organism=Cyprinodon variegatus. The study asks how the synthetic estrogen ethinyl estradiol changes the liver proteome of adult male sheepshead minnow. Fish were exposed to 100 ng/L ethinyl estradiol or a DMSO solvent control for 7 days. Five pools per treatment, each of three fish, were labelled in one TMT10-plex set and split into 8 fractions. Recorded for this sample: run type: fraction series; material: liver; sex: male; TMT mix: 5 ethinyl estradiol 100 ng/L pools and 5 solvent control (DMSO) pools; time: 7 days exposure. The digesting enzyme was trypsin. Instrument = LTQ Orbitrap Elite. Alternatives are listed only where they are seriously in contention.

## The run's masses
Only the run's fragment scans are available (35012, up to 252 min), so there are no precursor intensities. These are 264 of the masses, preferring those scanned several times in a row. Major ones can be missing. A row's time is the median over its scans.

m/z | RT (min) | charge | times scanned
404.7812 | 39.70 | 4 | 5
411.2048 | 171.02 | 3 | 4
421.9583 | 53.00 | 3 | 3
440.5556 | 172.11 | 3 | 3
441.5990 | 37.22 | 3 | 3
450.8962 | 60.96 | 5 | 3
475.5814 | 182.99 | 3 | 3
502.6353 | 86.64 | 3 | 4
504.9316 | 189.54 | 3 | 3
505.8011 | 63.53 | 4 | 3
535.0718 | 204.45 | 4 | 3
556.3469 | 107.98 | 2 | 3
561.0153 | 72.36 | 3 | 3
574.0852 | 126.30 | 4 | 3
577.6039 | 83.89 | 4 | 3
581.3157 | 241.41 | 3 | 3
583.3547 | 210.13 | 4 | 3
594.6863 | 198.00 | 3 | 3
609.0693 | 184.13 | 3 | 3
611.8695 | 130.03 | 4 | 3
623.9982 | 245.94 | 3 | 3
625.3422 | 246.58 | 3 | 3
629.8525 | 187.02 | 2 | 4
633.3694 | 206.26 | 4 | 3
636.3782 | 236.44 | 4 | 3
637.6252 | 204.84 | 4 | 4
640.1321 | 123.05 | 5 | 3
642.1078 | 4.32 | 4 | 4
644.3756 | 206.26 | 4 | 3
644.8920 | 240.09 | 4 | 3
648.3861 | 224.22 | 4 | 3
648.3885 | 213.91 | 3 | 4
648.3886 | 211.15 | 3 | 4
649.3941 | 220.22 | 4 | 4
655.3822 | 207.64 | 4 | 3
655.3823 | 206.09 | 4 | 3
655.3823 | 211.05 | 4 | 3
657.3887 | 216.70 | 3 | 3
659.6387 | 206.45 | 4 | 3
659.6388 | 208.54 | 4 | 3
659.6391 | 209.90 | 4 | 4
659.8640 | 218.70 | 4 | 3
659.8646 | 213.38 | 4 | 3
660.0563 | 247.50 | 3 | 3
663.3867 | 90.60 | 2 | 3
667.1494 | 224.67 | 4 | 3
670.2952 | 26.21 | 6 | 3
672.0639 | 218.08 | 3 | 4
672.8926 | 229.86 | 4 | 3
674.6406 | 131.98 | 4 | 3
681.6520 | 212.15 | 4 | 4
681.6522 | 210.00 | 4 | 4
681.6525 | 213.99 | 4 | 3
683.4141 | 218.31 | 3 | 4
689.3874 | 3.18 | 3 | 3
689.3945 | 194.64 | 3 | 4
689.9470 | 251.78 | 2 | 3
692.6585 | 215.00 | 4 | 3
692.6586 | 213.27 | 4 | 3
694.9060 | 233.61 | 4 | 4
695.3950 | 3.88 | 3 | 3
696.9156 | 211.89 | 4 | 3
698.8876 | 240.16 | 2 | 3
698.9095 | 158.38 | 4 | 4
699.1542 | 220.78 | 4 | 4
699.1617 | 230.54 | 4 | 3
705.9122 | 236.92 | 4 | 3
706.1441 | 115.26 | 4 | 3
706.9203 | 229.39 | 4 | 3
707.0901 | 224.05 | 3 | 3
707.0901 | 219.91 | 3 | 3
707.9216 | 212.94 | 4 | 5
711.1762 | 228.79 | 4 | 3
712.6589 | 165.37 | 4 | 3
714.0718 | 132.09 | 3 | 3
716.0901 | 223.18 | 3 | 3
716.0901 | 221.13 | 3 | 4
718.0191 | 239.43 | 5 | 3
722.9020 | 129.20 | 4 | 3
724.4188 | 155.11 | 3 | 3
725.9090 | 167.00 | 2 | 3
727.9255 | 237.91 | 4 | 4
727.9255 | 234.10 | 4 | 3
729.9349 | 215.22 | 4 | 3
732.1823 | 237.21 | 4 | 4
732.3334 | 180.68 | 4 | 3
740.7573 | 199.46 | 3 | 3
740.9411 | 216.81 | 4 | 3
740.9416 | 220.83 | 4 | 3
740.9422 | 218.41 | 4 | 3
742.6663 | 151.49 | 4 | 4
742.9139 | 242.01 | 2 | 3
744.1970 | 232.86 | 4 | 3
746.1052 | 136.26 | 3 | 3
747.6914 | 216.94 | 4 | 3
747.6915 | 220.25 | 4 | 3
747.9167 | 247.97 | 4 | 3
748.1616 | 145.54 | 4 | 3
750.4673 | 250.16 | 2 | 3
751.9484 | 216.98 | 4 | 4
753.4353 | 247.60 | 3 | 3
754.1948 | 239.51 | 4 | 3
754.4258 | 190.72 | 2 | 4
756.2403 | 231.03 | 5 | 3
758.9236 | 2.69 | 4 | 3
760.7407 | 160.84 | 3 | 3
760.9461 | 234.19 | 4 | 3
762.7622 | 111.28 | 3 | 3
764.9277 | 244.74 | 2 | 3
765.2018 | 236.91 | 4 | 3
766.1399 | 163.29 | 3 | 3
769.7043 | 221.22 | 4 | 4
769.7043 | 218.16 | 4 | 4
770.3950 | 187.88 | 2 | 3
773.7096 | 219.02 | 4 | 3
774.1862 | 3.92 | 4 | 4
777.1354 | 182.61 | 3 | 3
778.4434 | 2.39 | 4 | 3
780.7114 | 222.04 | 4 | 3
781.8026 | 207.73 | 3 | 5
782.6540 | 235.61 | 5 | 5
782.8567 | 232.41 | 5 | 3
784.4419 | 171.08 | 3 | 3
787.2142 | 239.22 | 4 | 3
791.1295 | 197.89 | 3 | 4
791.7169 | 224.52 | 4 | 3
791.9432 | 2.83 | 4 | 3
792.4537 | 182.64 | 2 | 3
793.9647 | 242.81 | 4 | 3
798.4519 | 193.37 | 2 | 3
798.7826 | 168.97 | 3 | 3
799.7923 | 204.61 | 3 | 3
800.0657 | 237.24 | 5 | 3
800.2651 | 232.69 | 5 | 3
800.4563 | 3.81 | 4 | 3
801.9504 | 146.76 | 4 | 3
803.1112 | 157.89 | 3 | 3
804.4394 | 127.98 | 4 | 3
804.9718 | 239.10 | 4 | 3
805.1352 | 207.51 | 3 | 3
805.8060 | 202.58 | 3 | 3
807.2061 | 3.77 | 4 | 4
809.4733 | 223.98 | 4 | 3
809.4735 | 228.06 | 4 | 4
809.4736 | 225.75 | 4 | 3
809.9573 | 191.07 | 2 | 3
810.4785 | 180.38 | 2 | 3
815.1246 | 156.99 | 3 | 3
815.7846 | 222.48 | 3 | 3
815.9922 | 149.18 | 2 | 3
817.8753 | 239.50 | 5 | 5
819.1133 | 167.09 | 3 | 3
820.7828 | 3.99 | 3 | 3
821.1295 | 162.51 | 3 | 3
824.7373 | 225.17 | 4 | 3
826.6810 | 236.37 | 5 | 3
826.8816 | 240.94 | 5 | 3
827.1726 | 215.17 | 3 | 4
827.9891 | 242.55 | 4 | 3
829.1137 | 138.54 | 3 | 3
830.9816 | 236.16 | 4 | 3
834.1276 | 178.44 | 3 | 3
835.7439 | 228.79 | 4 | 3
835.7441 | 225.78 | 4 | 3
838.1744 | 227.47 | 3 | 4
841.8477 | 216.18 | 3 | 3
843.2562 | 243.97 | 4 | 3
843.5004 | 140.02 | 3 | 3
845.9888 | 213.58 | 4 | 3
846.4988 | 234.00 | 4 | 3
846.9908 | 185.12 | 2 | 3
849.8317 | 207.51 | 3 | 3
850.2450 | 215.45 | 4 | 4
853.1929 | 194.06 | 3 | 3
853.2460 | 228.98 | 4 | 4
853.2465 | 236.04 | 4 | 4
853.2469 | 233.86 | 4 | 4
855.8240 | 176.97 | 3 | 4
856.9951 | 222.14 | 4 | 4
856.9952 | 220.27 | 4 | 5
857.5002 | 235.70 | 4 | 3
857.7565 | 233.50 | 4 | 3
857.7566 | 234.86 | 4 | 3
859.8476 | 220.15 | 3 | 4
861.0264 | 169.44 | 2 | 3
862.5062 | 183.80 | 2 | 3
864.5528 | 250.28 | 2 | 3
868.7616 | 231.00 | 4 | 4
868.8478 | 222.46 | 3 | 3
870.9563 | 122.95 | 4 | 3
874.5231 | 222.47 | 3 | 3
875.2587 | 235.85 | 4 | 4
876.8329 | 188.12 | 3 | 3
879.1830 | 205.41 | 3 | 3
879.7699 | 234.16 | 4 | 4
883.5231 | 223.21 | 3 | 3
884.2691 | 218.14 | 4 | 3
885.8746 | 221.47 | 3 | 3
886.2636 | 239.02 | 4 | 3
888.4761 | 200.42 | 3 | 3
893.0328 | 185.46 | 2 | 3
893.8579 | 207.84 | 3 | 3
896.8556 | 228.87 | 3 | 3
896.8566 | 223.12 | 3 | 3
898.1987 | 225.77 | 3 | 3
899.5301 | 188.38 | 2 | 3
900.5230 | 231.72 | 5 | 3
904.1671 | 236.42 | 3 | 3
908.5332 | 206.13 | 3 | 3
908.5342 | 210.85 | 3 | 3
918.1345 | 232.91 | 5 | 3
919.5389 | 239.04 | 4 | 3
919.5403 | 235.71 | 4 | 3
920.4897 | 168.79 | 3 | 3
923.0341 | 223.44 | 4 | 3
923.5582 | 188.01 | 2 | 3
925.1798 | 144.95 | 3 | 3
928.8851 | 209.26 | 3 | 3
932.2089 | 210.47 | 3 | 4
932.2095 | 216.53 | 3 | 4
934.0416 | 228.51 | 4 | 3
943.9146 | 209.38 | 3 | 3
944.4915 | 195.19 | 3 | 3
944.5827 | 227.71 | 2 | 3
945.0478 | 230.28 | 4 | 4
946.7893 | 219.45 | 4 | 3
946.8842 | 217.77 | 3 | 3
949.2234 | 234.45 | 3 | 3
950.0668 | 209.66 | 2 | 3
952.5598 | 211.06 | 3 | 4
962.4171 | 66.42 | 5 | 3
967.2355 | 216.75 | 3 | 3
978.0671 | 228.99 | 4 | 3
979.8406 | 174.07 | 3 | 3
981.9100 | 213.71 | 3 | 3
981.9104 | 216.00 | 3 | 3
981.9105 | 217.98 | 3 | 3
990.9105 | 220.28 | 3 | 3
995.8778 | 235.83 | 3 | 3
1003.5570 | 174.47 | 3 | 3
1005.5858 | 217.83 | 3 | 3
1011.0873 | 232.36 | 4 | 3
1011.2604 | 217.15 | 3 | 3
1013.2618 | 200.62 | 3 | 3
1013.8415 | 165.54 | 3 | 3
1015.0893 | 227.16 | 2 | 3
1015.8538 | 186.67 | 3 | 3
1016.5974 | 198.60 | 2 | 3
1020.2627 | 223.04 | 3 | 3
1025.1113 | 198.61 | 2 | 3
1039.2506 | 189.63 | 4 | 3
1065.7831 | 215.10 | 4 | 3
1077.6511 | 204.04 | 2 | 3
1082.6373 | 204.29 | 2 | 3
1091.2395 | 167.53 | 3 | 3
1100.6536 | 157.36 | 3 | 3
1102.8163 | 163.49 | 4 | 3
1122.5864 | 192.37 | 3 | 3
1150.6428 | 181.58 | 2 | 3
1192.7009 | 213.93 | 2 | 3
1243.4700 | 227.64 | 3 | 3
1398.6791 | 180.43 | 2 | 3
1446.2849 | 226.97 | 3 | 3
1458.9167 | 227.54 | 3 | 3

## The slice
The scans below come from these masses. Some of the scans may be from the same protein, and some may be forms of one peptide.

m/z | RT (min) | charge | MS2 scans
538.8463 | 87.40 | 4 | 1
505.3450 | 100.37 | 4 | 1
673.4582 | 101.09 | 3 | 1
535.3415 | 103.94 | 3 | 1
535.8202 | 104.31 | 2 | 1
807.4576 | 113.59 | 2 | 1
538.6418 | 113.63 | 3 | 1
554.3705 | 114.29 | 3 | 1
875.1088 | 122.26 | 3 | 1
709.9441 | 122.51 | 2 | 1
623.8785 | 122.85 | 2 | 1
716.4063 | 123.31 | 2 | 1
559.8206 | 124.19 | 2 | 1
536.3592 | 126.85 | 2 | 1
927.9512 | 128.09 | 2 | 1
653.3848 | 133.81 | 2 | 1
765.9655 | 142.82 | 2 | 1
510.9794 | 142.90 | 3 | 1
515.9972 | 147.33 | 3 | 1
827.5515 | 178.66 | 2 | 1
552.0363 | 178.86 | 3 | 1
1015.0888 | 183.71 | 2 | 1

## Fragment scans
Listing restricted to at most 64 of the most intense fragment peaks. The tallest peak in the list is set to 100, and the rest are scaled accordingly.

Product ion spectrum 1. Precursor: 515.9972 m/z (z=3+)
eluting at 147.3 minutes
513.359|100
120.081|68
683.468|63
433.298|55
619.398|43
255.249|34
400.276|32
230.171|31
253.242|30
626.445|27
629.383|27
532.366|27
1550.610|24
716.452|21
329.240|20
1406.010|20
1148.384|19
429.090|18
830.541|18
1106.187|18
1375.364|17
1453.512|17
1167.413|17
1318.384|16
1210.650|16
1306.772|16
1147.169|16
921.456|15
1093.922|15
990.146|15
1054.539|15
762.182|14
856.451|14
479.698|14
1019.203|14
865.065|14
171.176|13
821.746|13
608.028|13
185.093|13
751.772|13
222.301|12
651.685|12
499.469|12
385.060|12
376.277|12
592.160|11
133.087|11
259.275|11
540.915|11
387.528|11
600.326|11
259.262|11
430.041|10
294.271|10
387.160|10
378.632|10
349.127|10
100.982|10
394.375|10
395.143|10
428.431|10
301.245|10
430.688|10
What it could be: {"(+229.16)-VALIGFPSVGK(+229.16)": "99%"}
Protein: Developmentally-regulated GTP-binding protein 2 (A0A3Q2DJX7)
Peak assignments: 120.081 = F immonium; 230.171 = intact tag; 301.245 = a1; 329.240 = b1; 376.277 = y1; 400.276 = b2; 433.298 = y2; 513.359 = b3; 532.366 = y3; 619.398 = y4; 626.445 = b4; 683.468 = b5; 716.452 = y5; 830.541 = b6

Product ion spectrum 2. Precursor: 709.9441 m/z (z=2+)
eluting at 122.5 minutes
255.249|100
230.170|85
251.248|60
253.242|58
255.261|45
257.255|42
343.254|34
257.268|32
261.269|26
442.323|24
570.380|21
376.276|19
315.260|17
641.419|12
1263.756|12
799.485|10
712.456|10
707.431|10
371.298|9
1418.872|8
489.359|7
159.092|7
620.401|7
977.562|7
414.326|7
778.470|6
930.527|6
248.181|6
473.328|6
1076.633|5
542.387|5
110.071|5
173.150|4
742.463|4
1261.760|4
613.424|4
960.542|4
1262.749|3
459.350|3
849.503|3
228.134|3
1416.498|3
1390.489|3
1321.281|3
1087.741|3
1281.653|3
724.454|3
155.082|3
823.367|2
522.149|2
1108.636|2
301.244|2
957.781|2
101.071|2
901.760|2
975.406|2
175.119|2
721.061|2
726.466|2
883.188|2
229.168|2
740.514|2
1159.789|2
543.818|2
What it could be: {"(+229.16)-LVQAASMLK(+229.16)": "99%"}
Protein: Vinculin (A0A3Q2EI91)
Peak assignments: 101.071 = Q immonium; 230.170 = intact tag; 315.260 = a1; 343.254 = b1; 376.276 = y1; 414.326 = a2; 442.323 = b2; 489.359 = y2; 542.387 = a3; 570.380 = b3; 613.424 = a4; 620.401 = y3; 641.419 = b4; 707.431 = y4; 712.456 = b5; 778.470 = y5; 799.485 = b6; 849.503 = y6; 930.527 = b7; 960.542 = y7-NH3; 977.562 = y7; 1076.633 = y8; 1418.872 = precursor

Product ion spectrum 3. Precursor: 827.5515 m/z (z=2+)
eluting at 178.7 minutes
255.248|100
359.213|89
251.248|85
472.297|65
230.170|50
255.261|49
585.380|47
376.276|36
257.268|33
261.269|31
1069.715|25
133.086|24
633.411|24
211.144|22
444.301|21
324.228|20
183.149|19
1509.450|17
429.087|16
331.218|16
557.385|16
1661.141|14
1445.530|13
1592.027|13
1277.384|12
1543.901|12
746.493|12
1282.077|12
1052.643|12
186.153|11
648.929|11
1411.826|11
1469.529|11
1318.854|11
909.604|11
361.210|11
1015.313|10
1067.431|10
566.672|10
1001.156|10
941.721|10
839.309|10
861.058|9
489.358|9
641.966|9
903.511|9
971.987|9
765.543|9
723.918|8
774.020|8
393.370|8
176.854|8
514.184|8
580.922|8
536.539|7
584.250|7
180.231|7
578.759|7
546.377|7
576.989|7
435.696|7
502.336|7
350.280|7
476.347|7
What it could be: {"(+229.16)-ELLPILISGIK(+229.16)": "99%"}
Protein: Vinculin (A0A3Q2EI91)
Peak assignments: 230.170 = intact tag; 324.228 = internal LLP; 331.218 = a1; 359.213 = b1; 376.276 = y1; 444.301 = a2; 472.297 = b2; 489.358 = y2; 546.377 = y3; 557.385 = a3; 585.380 = b3; 633.411 = y4; 746.493 = y5; 1069.715 = y8

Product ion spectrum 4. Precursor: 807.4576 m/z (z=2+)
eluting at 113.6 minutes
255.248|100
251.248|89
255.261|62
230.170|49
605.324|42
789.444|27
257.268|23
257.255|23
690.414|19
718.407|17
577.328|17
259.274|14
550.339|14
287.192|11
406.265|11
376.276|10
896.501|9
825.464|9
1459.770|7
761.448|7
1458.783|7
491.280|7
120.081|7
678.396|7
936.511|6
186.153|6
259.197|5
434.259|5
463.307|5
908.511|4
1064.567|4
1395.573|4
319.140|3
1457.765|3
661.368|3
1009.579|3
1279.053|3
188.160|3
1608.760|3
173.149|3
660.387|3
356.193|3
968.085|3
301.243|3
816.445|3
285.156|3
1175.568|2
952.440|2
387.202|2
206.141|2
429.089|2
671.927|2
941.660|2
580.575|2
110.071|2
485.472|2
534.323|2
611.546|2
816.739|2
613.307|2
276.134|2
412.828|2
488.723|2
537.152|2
What it could be: {"(+229.16)-GFGNIAFQSSK(+229.16)": "99%"}
Protein: Fibrinogen beta chain (A0A3Q2G4W3)
Peak assignments: 120.081 = F immonium; 230.170 = intact tag; 259.197 = a1; 285.156 = internal GNI; 287.192 = b1; 319.140 = internal FGN; 356.193 = internal GNIA; 376.276 = y1; 406.265 = a2; 434.259 = b2; 463.307 = y2; 491.280 = b3; 550.339 = y3; 577.328 = a4; 605.324 = b4; 660.387 = y4-H2O; 661.368 = y4-NH3; 678.396 = y4; 690.414 = a5; 718.407 = b5; 761.448 = a6; 789.444 = b6; 825.464 = y5; 896.501 = y6; 908.511 = a7; 936.511 = b7; 1009.579 = y7; 1064.567 = b8

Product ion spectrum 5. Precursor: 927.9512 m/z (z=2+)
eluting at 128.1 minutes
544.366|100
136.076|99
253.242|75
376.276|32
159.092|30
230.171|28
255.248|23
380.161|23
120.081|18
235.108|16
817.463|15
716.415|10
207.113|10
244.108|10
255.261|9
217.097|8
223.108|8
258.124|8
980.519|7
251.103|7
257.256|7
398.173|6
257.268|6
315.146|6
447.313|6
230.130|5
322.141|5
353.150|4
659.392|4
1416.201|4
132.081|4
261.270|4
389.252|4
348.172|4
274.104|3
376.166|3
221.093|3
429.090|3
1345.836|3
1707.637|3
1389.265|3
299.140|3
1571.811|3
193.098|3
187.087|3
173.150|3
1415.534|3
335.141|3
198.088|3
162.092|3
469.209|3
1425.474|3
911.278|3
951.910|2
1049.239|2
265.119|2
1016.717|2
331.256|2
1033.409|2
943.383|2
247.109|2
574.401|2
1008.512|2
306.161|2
What it could be: {"FSYAWGYYTGDPAK(+229.16)": "99%"}
Protein: Glutathione S-transferase 3, mitochondrial (A0A3Q2DCQ5)
Peak assignments: 120.081 = F immonium; 136.076 = Y immonium; 159.092 = W immonium; 193.098 = internal GY-CO; 207.113 = a2; 217.097 = b2-H2O; 221.093 = internal GY; 223.108 = internal SY-CO; 230.130 = internal AW-CO; 230.171 = intact tag; 235.108 = b2; 244.108 = internal WG; 247.109 = internal YT-H2O; 251.103 = internal SY; 258.124 = internal AW; 265.119 = internal YT; 274.104 = internal TGD; 315.146 = internal AWG; 322.141 = internal SYA; 376.276 = y1; 380.161 = b3-H2O; 398.173 = b3; 447.313 = y2; 469.209 = b4; 544.366 = y3; 659.392 = y4; 716.415 = y5; 817.463 = y6; 980.519 = y7

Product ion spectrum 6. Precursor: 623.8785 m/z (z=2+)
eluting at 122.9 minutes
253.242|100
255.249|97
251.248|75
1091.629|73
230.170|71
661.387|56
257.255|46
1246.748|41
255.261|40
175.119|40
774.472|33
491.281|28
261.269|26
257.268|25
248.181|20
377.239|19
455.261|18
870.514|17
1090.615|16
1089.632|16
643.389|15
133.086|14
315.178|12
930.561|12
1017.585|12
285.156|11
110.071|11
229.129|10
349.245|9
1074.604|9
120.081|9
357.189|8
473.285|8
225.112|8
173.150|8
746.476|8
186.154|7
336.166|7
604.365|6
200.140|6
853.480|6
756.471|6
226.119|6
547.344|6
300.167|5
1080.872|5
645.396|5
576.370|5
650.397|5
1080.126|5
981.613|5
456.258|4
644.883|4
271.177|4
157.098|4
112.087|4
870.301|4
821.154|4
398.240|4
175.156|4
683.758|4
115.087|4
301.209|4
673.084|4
What it could be: {"(+229.16)-FNLGIVGAAR": "99%"}
Protein: Solute carrier organic anion transporter family member (A0A3Q2DKZ7)
Peak assignments: 112.087 = R-NH3 immonium; 120.081 = F immonium; 175.119 = y1; 229.129 = y2-NH3; 230.170 = intact tag; 285.156 = internal NLG; 300.167 = y3-NH3; 349.245 = a1; 357.189 = y4-NH3; 377.239 = b1; 398.240 = internal NLGI; 456.258 = y5-NH3; 473.285 = y5; 491.281 = b2; 576.370 = a3; 604.365 = b3; 643.389 = y7; 661.387 = b4; 746.476 = a5; 756.471 = y8; 774.472 = b5; 870.514 = y9; 930.561 = b7; 1246.748 = precursor

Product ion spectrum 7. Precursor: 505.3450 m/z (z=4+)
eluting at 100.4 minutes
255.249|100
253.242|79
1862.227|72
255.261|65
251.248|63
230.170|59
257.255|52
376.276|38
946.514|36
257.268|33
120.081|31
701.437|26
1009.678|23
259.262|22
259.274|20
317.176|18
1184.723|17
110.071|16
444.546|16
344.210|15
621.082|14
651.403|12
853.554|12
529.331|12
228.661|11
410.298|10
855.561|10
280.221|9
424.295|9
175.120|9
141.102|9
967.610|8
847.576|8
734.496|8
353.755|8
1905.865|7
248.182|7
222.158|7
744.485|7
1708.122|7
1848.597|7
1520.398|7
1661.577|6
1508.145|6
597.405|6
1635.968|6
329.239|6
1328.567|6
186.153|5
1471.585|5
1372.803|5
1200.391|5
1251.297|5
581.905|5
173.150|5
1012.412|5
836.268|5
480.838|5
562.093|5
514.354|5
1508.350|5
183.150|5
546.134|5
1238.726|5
What it could be: {"(+229.16)-K(+229.16)FIIK(+229.16)PIDK(+229.16)": "90%"}
Protein: Ezrin b (A0A3Q2DNY9)
Peak assignments: 120.081 = F immonium; 230.170 = intact tag; 376.276 = y1; 424.295 = b3++; 480.838 = b4++; 701.437 = y4; 734.496 = b2; 847.576 = b3; 1009.678 = precursor++

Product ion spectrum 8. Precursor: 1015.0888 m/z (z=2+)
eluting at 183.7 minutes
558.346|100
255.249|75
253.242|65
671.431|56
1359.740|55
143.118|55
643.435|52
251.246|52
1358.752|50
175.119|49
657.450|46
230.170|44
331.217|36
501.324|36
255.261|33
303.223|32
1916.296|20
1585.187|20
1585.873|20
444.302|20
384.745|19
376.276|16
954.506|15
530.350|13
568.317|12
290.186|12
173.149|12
What it could be: {"(+229.16)-TLGGIPPPIYFGALIDR": "90%"}
Protein: Solute carrier organic anion transporter family member (A0A3Q2DKZ7)
Peak assignments: 175.119 = y1; 230.170 = intact tag; 303.223 = a1; 331.217 = b1; 444.302 = b2; 501.324 = b3; 530.350 = a4; 558.346 = b4; 568.317 = internal PPPIY; 643.435 = a5; 671.431 = b5; 954.506 = y8; 1358.752 = y12; 1585.873 = y15

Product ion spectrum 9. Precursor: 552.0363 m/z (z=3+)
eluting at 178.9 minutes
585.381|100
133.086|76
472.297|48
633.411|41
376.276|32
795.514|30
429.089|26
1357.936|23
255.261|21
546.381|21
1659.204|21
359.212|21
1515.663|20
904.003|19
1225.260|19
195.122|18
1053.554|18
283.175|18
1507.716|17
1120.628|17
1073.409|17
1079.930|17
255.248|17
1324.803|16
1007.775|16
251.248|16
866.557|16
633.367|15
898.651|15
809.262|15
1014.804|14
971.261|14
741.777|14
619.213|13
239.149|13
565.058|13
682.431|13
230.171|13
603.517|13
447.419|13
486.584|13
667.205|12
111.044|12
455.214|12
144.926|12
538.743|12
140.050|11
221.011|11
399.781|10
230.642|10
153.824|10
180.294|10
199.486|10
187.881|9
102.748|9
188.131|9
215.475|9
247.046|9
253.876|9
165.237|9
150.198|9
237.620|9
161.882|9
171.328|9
Same neutral mass as scan 3, in a different charge state and at about the same time. Shared peaks include scan 3's b1, b2, b3, y1, y3 and y4.
What it could be: {"(+229.16)-ELLPILISGIK(+229.16)": "99%"}
Protein: Vinculin (A0A3Q2EI91)
Peak assignments: 230.171 = intact tag; 359.212 = b1; 376.276 = y1; 472.297 = b2; 546.381 = y3; 585.381 = b3; 633.411 = y4; 682.431 = b4; 795.514 = b5

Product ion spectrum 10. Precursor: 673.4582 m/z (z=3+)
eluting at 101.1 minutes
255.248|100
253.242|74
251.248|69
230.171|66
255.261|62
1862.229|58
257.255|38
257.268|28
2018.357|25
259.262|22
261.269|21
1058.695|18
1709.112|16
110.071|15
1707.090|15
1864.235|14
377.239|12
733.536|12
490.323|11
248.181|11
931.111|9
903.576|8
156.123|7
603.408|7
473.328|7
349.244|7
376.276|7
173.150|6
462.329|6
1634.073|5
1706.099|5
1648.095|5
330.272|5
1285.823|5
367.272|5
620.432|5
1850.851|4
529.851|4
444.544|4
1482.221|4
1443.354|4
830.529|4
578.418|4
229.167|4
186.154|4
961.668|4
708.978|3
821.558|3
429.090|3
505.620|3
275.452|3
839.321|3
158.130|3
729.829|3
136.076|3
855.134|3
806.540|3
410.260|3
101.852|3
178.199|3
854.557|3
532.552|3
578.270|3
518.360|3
What it could be: {"(+229.16)-FIIK(+229.16)PIDK(+229.16)K(+229.16)": "90%"}
Protein: Ezrin b (A0A3Q2DNY9)
Peak assignments: 230.171 = intact tag; 349.244 = a1; 367.272 = y2++; 376.276 = y1; 377.239 = b1; 462.329 = a2; 490.323 = b2; 529.851 = y5++; 603.408 = b3; 733.536 = y2; 821.558 = y8++; 1058.695 = y5; 1285.823 = b7; 2018.357 = precursor

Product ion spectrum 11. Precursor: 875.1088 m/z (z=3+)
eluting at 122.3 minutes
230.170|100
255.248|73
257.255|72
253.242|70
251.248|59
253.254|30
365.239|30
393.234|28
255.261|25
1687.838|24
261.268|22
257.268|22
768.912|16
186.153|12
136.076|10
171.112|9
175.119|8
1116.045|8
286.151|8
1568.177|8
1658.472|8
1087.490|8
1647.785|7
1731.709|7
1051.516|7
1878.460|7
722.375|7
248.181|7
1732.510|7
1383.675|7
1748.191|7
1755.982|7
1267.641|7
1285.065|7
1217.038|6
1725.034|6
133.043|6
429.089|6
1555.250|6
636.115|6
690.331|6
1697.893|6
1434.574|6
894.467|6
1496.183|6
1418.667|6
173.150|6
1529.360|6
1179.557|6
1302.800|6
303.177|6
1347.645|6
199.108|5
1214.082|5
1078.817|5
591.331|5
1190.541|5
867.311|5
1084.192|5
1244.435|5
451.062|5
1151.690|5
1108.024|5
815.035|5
What it could be: {"(+229.16)-YPTMYSDK(+229.16)ENVFNC(+57.02)IQR": "99%"}
Protein: Glutathione S-transferase 3, mitochondrial (A0A3Q2DCQ5)
Peak assignments: 133.043 = C(cam) immonium; 136.076 = Y immonium; 175.119 = y1; 230.170 = intact tag; 286.151 = y2-NH3; 303.177 = y2; 365.239 = a1; 393.234 = b1; 591.331 = b3; 690.331 = y5; 722.375 = b4; 768.912 = y10++; 1087.490 = b7; 1116.045 = y16++; 1179.557 = y9; 1687.838 = b10

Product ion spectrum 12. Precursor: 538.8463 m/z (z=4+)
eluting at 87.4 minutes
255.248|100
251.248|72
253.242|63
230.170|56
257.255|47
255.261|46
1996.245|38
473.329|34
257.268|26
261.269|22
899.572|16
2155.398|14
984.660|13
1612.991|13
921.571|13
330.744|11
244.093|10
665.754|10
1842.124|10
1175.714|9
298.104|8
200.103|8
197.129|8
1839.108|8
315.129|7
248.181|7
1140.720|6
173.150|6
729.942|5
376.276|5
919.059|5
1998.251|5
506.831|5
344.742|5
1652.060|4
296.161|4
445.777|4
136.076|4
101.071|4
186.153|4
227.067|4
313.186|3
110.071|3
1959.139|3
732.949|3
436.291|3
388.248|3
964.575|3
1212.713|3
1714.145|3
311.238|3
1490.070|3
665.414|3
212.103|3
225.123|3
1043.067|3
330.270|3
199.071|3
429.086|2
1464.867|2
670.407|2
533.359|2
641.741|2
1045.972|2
What it could be: {"(+229.16)-TK(+229.16)PNIYFK(+229.16)PK(+229.16)": "90%"}
Protein: Developmentally-regulated GTP-binding protein 2 (A0A3Q2DJX7)
Peak assignments: 136.076 = Y immonium; 230.170 = intact tag; 344.742 = b2++; 376.276 = y1; 473.329 = y2; 506.831 = b5++; 732.949 = y8++; 899.572 = b4; 1140.720 = y5; 1175.714 = b6

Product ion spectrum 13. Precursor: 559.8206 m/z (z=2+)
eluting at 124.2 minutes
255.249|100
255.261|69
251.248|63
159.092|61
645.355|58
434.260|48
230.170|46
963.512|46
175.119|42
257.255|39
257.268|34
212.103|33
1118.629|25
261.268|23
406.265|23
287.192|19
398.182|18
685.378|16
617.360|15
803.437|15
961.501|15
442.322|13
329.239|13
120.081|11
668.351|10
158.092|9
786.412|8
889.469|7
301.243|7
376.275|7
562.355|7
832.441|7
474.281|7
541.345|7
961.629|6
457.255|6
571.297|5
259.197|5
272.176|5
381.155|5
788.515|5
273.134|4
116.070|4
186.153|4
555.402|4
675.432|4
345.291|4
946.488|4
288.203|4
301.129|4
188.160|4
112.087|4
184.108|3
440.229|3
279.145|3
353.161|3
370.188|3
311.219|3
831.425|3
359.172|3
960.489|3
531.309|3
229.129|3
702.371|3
What it could be: {"(+229.16)-GFPNWLR": "99%"}
Protein: Ezrin b (A0A3Q2DNY9)
Peak assignments: 112.087 = R-NH3 immonium; 120.081 = F immonium; 158.092 = y1-NH3; 159.092 = W immonium; 175.119 = y1; 230.170 = intact tag; 259.197 = a1; 287.192 = b1; 288.203 = y2; 359.172 = internal FPN; 398.182 = internal PNW; 406.265 = a2; 434.260 = b2; 457.255 = y3-NH3; 474.281 = y3; 531.309 = b3; 571.297 = y4-NH3; 617.360 = a4; 645.355 = b4; 668.351 = y5-NH3; 685.378 = y5; 803.437 = a5; 831.425 = b5; 832.441 = y6; 1118.629 = precursor

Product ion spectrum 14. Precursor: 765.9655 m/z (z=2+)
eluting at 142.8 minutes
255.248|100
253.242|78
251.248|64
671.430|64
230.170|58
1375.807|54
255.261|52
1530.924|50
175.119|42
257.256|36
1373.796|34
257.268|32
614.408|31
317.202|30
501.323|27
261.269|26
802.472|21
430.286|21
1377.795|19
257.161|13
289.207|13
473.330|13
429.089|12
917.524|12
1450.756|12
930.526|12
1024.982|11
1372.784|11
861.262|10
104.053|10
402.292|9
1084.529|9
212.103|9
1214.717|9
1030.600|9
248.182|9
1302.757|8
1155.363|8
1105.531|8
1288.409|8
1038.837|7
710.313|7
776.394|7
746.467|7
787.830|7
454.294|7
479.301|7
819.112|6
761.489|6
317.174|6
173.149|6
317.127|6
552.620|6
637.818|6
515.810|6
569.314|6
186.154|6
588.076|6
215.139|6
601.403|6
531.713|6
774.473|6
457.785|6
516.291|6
What it could be: {"(+229.16)-SLALGMQTLIVR": "99%"}
Protein: Solute carrier organic anion transporter family member (A0A3Q2DKZ7)
Peak assignments: 104.053 = M immonium; 175.119 = y1; 230.170 = intact tag; 257.161 = y2-NH3; 289.207 = a1; 317.127 = internal GMQ; 317.202 = b1; 402.292 = a2; 430.286 = b2; 473.330 = a3; 501.323 = b3; 515.810 = y9++; 601.403 = y5; 614.408 = b4; 671.430 = b5; 774.473 = a6; 802.472 = b6; 917.524 = y8; 930.526 = b7; 1030.600 = y9; 1530.924 = precursor

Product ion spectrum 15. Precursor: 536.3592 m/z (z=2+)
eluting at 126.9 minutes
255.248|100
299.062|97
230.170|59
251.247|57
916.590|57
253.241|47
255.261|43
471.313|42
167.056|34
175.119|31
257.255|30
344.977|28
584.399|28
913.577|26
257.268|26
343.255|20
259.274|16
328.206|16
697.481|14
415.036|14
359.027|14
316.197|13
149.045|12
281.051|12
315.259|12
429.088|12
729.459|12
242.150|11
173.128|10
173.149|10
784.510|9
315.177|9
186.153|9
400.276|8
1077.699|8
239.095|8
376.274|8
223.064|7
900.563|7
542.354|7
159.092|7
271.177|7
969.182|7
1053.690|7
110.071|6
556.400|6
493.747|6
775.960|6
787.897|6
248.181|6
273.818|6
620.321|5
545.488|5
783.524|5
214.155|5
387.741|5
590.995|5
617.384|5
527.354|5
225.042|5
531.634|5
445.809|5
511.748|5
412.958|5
What it could be: not identified

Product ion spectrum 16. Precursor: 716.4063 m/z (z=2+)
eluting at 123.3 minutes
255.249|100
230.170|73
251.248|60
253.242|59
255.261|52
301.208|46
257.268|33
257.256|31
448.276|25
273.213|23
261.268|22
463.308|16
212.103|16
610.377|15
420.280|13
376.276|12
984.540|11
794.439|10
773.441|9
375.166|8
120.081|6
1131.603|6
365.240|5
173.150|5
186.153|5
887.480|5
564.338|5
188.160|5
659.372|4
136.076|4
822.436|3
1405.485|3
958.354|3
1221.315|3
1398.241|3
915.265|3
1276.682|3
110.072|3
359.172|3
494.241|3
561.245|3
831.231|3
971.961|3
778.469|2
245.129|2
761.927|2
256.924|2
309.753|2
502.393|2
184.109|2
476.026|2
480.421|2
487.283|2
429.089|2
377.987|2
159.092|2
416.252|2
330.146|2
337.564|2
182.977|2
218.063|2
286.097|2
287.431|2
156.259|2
What it could be: {"(+229.16)-AFPNYFSK(+229.16)": "99%"}
Protein: Cytochrome b-c1 complex subunit 8 (A0A3Q2ED52)
Peak assignments: 120.081 = F immonium; 136.076 = Y immonium; 230.170 = intact tag; 273.213 = a1; 301.208 = b1; 359.172 = internal FPN; 375.166 = internal PNY; 376.276 = y1; 420.280 = a2; 448.276 = b2; 463.308 = y2; 610.377 = y3; 659.372 = b4; 773.441 = y4; 794.439 = a5; 822.436 = b5; 887.480 = y5; 984.540 = y6; 1131.603 = y7

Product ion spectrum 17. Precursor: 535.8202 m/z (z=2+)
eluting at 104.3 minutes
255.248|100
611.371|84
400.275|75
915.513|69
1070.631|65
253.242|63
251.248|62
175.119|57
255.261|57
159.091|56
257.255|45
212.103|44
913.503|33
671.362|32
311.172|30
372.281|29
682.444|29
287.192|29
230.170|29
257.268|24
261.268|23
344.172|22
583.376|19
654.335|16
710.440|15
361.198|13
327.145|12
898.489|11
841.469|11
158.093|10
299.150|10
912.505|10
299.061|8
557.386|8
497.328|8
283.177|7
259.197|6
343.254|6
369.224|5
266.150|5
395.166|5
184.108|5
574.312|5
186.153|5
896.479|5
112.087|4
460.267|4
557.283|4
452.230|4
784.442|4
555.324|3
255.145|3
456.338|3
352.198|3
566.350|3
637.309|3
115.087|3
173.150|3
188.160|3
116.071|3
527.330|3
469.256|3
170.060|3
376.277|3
What it could be: {"(+229.16)-GLPNVWR": "99%"}
Protein: Cytochrome b-c1 complex subunit 8 (A0A3Q2ED52)
Peak assignments: 112.087 = R-NH3 immonium; 158.093 = y1-NH3; 159.091 = W immonium; 175.119 = y1; 230.170 = intact tag; 259.197 = a1; 287.192 = b1; 311.172 = internal PNV; 344.172 = y2-NH3; 361.198 = y2; 372.281 = a2; 400.275 = b2; 460.267 = y3; 497.328 = b3; 557.283 = y4-NH3; 574.312 = y4; 583.376 = a4; 611.371 = b4; 654.335 = y5-NH3; 671.362 = y5; 682.444 = a5; 710.440 = b5; 784.442 = y6; 1070.631 = precursor

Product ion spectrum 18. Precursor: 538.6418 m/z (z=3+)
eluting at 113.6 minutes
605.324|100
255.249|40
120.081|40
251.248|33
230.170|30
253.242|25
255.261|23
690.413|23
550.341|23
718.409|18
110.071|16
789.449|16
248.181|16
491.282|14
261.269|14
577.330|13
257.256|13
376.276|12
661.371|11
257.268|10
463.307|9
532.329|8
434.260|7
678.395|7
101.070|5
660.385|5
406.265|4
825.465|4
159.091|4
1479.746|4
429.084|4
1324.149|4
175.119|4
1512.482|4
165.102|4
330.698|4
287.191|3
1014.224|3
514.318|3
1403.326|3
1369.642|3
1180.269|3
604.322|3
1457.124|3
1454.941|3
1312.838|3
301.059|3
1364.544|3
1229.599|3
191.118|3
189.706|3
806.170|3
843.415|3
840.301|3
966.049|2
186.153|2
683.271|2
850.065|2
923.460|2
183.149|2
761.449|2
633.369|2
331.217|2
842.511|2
Same neutral mass as scan 4, at another charge and at about the same time. The peaks in common include that scan's b4, b5, b6, y1, y2, y3, y4 and y5.
What it could be: {"(+229.16)-GFGNIAFQSSK(+229.16)": "99%"}
Protein: Fibrinogen beta chain (A0A3Q2G4W3)
Peak assignments: 101.070 = Q immonium; 120.081 = F immonium; 230.170 = intact tag; 287.191 = b1; 330.698 = y4-H2O++; 376.276 = y1; 406.265 = a2; 434.260 = b2; 463.307 = y2; 491.282 = b3; 532.329 = y3-H2O; 550.341 = y3; 577.330 = a4; 605.324 = b4; 660.385 = y4-H2O; 661.371 = y4-NH3; 678.395 = y4; 690.413 = a5; 718.409 = b5; 761.449 = a6; 789.449 = b6; 825.465 = y5

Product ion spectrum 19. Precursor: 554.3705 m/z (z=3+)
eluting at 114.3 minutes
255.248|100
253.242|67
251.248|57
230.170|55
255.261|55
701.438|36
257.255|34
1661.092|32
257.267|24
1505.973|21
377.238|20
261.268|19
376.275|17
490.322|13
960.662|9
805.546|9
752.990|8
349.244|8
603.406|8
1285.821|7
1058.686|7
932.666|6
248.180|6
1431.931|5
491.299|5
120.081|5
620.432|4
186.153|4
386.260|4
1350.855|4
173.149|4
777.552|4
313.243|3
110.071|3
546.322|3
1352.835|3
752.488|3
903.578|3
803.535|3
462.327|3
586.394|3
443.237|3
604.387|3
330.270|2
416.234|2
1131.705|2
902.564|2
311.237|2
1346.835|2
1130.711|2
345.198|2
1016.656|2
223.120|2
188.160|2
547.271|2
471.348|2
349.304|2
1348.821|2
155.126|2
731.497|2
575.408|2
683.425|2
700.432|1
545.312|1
Relative to scan 7, the neutral mass is about 357.26 Da lighter. The peaks in common include scan 7's y1 and y4. Moved by the same mass: scan 7's b2 to 377.238 (b1 here), b3 to 490.322 (b2 here).
What it could be: {"(+229.16)-FIIK(+229.16)PIDK(+229.16)": "99%"}
Protein: Ezrin b (A0A3Q2DNY9)
Peak assignments: 120.081 = F immonium; 230.170 = intact tag; 349.244 = a1; 376.275 = y1; 377.238 = b1; 462.327 = a2; 490.322 = b2; 491.299 = y2; 575.408 = a3; 586.394 = y6++; 603.406 = b3; 604.387 = y3; 683.425 = y4-H2O; 701.438 = y4; 932.666 = a4; 960.662 = b4; 1058.686 = y5; 1285.821 = b7; 1661.092 = precursor

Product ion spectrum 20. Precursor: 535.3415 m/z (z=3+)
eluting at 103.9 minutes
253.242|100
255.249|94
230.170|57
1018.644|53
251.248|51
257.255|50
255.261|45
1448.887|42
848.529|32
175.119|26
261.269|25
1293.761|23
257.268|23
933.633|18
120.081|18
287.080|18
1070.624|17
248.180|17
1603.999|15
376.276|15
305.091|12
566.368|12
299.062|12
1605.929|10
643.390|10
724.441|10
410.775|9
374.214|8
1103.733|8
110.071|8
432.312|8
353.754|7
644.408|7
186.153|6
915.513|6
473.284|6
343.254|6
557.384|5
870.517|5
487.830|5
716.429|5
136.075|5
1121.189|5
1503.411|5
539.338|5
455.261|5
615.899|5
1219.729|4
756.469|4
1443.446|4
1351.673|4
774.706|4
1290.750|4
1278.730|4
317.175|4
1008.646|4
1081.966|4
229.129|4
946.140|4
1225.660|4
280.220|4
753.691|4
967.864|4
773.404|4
Relative to scan 6, this peptide measures about 357.26 Da heavier. The peaks in common include that scan's y1, y5, y7, y8 and y9. Moved by the same mass: scan 6's b2 to 848.529 (b3 here), b4 to 1018.644 (b5 here).
What it could be: {"(+229.16)-K(+229.16)FNLGIVGAAR": "99%"}
Protein: Solute carrier organic anion transporter family member (A0A3Q2DKZ7)
Peak assignments: 120.081 = F immonium; 175.119 = y1; 229.129 = y2-NH3; 230.170 = intact tag; 374.214 = y4; 473.284 = y5; 566.368 = b6++; 615.899 = b7++; 643.390 = y7; 644.408 = b8++; 756.469 = y8; 848.529 = b3; 870.517 = y9; 1018.644 = b5; 1603.999 = precursor

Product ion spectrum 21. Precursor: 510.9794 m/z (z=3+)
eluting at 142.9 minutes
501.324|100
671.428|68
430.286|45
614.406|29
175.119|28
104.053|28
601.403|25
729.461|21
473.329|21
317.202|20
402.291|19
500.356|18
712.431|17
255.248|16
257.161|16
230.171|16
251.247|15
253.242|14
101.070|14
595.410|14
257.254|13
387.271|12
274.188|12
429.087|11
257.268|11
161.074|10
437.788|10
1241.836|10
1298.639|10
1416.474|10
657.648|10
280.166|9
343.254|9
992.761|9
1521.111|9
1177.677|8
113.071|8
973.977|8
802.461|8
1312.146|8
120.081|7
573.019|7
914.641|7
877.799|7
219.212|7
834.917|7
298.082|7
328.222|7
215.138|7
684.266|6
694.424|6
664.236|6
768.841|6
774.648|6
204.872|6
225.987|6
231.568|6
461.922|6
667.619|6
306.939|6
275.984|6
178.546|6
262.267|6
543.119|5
Same neutral mass as scan 14, in a different charge state and at about the same time. The peaks in common include that scan's b1, b2, b3, b4, b5, y1 and y5.
What it could be: {"(+229.16)-SLALGMQTLIVR": "99%"}
Protein: Solute carrier organic anion transporter family member (A0A3Q2DKZ7)
Peak assignments: 101.070 = Q immonium; 104.053 = M immonium; 175.119 = y1; 215.138 = internal TL; 230.171 = intact tag; 257.161 = y2-NH3; 274.188 = y2; 317.202 = b1; 328.222 = internal TLI; 387.271 = y3; 402.291 = a2; 430.286 = b2; 473.329 = a3; 500.356 = y4; 501.324 = b3; 601.403 = y5; 614.406 = b4; 671.428 = b5; 712.431 = y6-NH3; 729.461 = y6

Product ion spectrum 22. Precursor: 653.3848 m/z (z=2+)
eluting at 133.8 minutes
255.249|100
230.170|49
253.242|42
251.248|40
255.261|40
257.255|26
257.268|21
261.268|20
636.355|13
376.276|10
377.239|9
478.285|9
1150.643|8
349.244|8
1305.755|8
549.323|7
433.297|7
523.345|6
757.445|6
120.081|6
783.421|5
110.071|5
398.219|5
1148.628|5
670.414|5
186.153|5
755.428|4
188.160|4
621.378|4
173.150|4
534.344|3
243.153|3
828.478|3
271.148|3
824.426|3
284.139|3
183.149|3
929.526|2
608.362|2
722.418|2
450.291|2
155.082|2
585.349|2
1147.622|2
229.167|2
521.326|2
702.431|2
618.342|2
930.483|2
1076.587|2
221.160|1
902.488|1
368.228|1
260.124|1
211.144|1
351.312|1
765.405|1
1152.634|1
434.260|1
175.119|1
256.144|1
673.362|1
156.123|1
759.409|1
What it could be: {"(+229.16)-FTASFFK(+229.16)": "99%"}
Protein: Cytochrome b-c1 complex subunit 8 (A0A3Q2ED52)
Peak assignments: 120.081 = F immonium; 230.170 = intact tag; 349.244 = a1; 376.276 = y1; 377.239 = b1; 450.291 = a2; 478.285 = b2; 521.326 = a3; 523.345 = y2; 549.323 = b3; 608.362 = a4; 618.342 = b4-H2O; 636.355 = b4; 670.414 = y3; 755.428 = a5; 757.445 = y4; 765.405 = b5-H2O; 783.421 = b5; 828.478 = y5; 929.526 = y6; 930.483 = b6; 1305.755 = precursor

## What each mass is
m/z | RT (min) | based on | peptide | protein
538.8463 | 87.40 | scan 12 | (+229.16)-TK(+229.16)PNIYFK(+229.16)PK(+229.16) | Developmentally-regulated GTP-binding protein 2 (A0A3Q2DJX7)
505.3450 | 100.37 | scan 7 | (+229.16)-K(+229.16)FIIK(+229.16)PIDK(+229.16) | Ezrin b (A0A3Q2DNY9)
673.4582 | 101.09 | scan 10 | (+229.16)-FIIK(+229.16)PIDK(+229.16)K(+229.16) | Ezrin b (A0A3Q2DNY9)
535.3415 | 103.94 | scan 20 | (+229.16)-K(+229.16)FNLGIVGAAR | Solute carrier organic anion transporter family member (A0A3Q2DKZ7)
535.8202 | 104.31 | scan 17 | (+229.16)-GLPNVWR | Cytochrome b-c1 complex subunit 8 (A0A3Q2ED52)
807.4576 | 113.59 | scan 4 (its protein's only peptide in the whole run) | (+229.16)-GFGNIAFQSSK(+229.16) | Fibrinogen beta chain (A0A3Q2G4W3) (rests on one peptide)
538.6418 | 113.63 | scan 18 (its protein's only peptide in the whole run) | (+229.16)-GFGNIAFQSSK(+229.16) | Fibrinogen beta chain (A0A3Q2G4W3) (rests on one peptide)
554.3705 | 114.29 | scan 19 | (+229.16)-FIIK(+229.16)PIDK(+229.16) | Ezrin b (A0A3Q2DNY9)
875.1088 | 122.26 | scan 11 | (+229.16)-YPTMYSDK(+229.16)ENVFNC(+57.02)IQR | Glutathione S-transferase 3, mitochondrial (A0A3Q2DCQ5)
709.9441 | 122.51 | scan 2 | (+229.16)-LVQAASMLK(+229.16) | Vinculin (A0A3Q2EI91)
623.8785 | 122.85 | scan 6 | (+229.16)-FNLGIVGAAR | Solute carrier organic anion transporter family member (A0A3Q2DKZ7)
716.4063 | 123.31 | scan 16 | (+229.16)-AFPNYFSK(+229.16) | Cytochrome b-c1 complex subunit 8 (A0A3Q2ED52)
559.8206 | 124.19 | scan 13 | (+229.16)-GFPNWLR | Ezrin b (A0A3Q2DNY9)
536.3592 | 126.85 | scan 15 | no label | -
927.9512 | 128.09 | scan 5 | FSYAWGYYTGDPAK(+229.16) | Glutathione S-transferase 3, mitochondrial (A0A3Q2DCQ5)
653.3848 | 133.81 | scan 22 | (+229.16)-FTASFFK(+229.16) | Cytochrome b-c1 complex subunit 8 (A0A3Q2ED52)
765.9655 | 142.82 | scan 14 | (+229.16)-SLALGMQTLIVR | Solute carrier organic anion transporter family member (A0A3Q2DKZ7)
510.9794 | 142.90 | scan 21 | (+229.16)-SLALGMQTLIVR | Solute carrier organic anion transporter family member (A0A3Q2DKZ7)
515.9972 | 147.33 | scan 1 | (+229.16)-VALIGFPSVGK(+229.16) | Developmentally-regulated GTP-binding protein 2 (A0A3Q2DJX7)
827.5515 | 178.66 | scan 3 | (+229.16)-ELLPILISGIK(+229.16) | Vinculin (A0A3Q2EI91)
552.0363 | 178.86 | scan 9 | (+229.16)-ELLPILISGIK(+229.16) | Vinculin (A0A3Q2EI91)
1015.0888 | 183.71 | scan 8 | (+229.16)-TLGGIPPPIYFGALIDR | Solute carrier organic anion transporter family member (A0A3Q2DKZ7)

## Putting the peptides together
- Scans 1 and 12: 2 peptides of Developmentally-regulated GTP-binding protein 2 (A0A3Q2DJX7). These scans cover residues 65-75 and 173-182 of its 364 residues.
- Scans 2, 3 and 9: 2 peptides of Vinculin (A0A3Q2EI91). These scans cover residues 88-96 and 200-210 of its 1066 residues.
- Scans 5 and 11: 2 peptides of Glutathione S-transferase 3, mitochondrial (A0A3Q2DCQ5). These scans cover residues 43-59 and 98-111 of its 140 residues.
- Scans 6, 8, 14, 20 and 21: 4 peptides of Solute carrier organic anion transporter family member (A0A3Q2DKZ7). These scans cover residues 395-405 and 565-593 of its 688 residues.
- Scans 7, 10, 13 and 19: 4 peptides of Ezrin b (A0A3Q2DNY9). These scans cover residues 54-60 and 254-263 of its 582 residues.
- Scans 16, 17 and 22: 3 peptides of Cytochrome b-c1 complex subunit 8 (A0A3Q2ED52). These scans cover residues 26-40 and 42-48 of its 82 residues.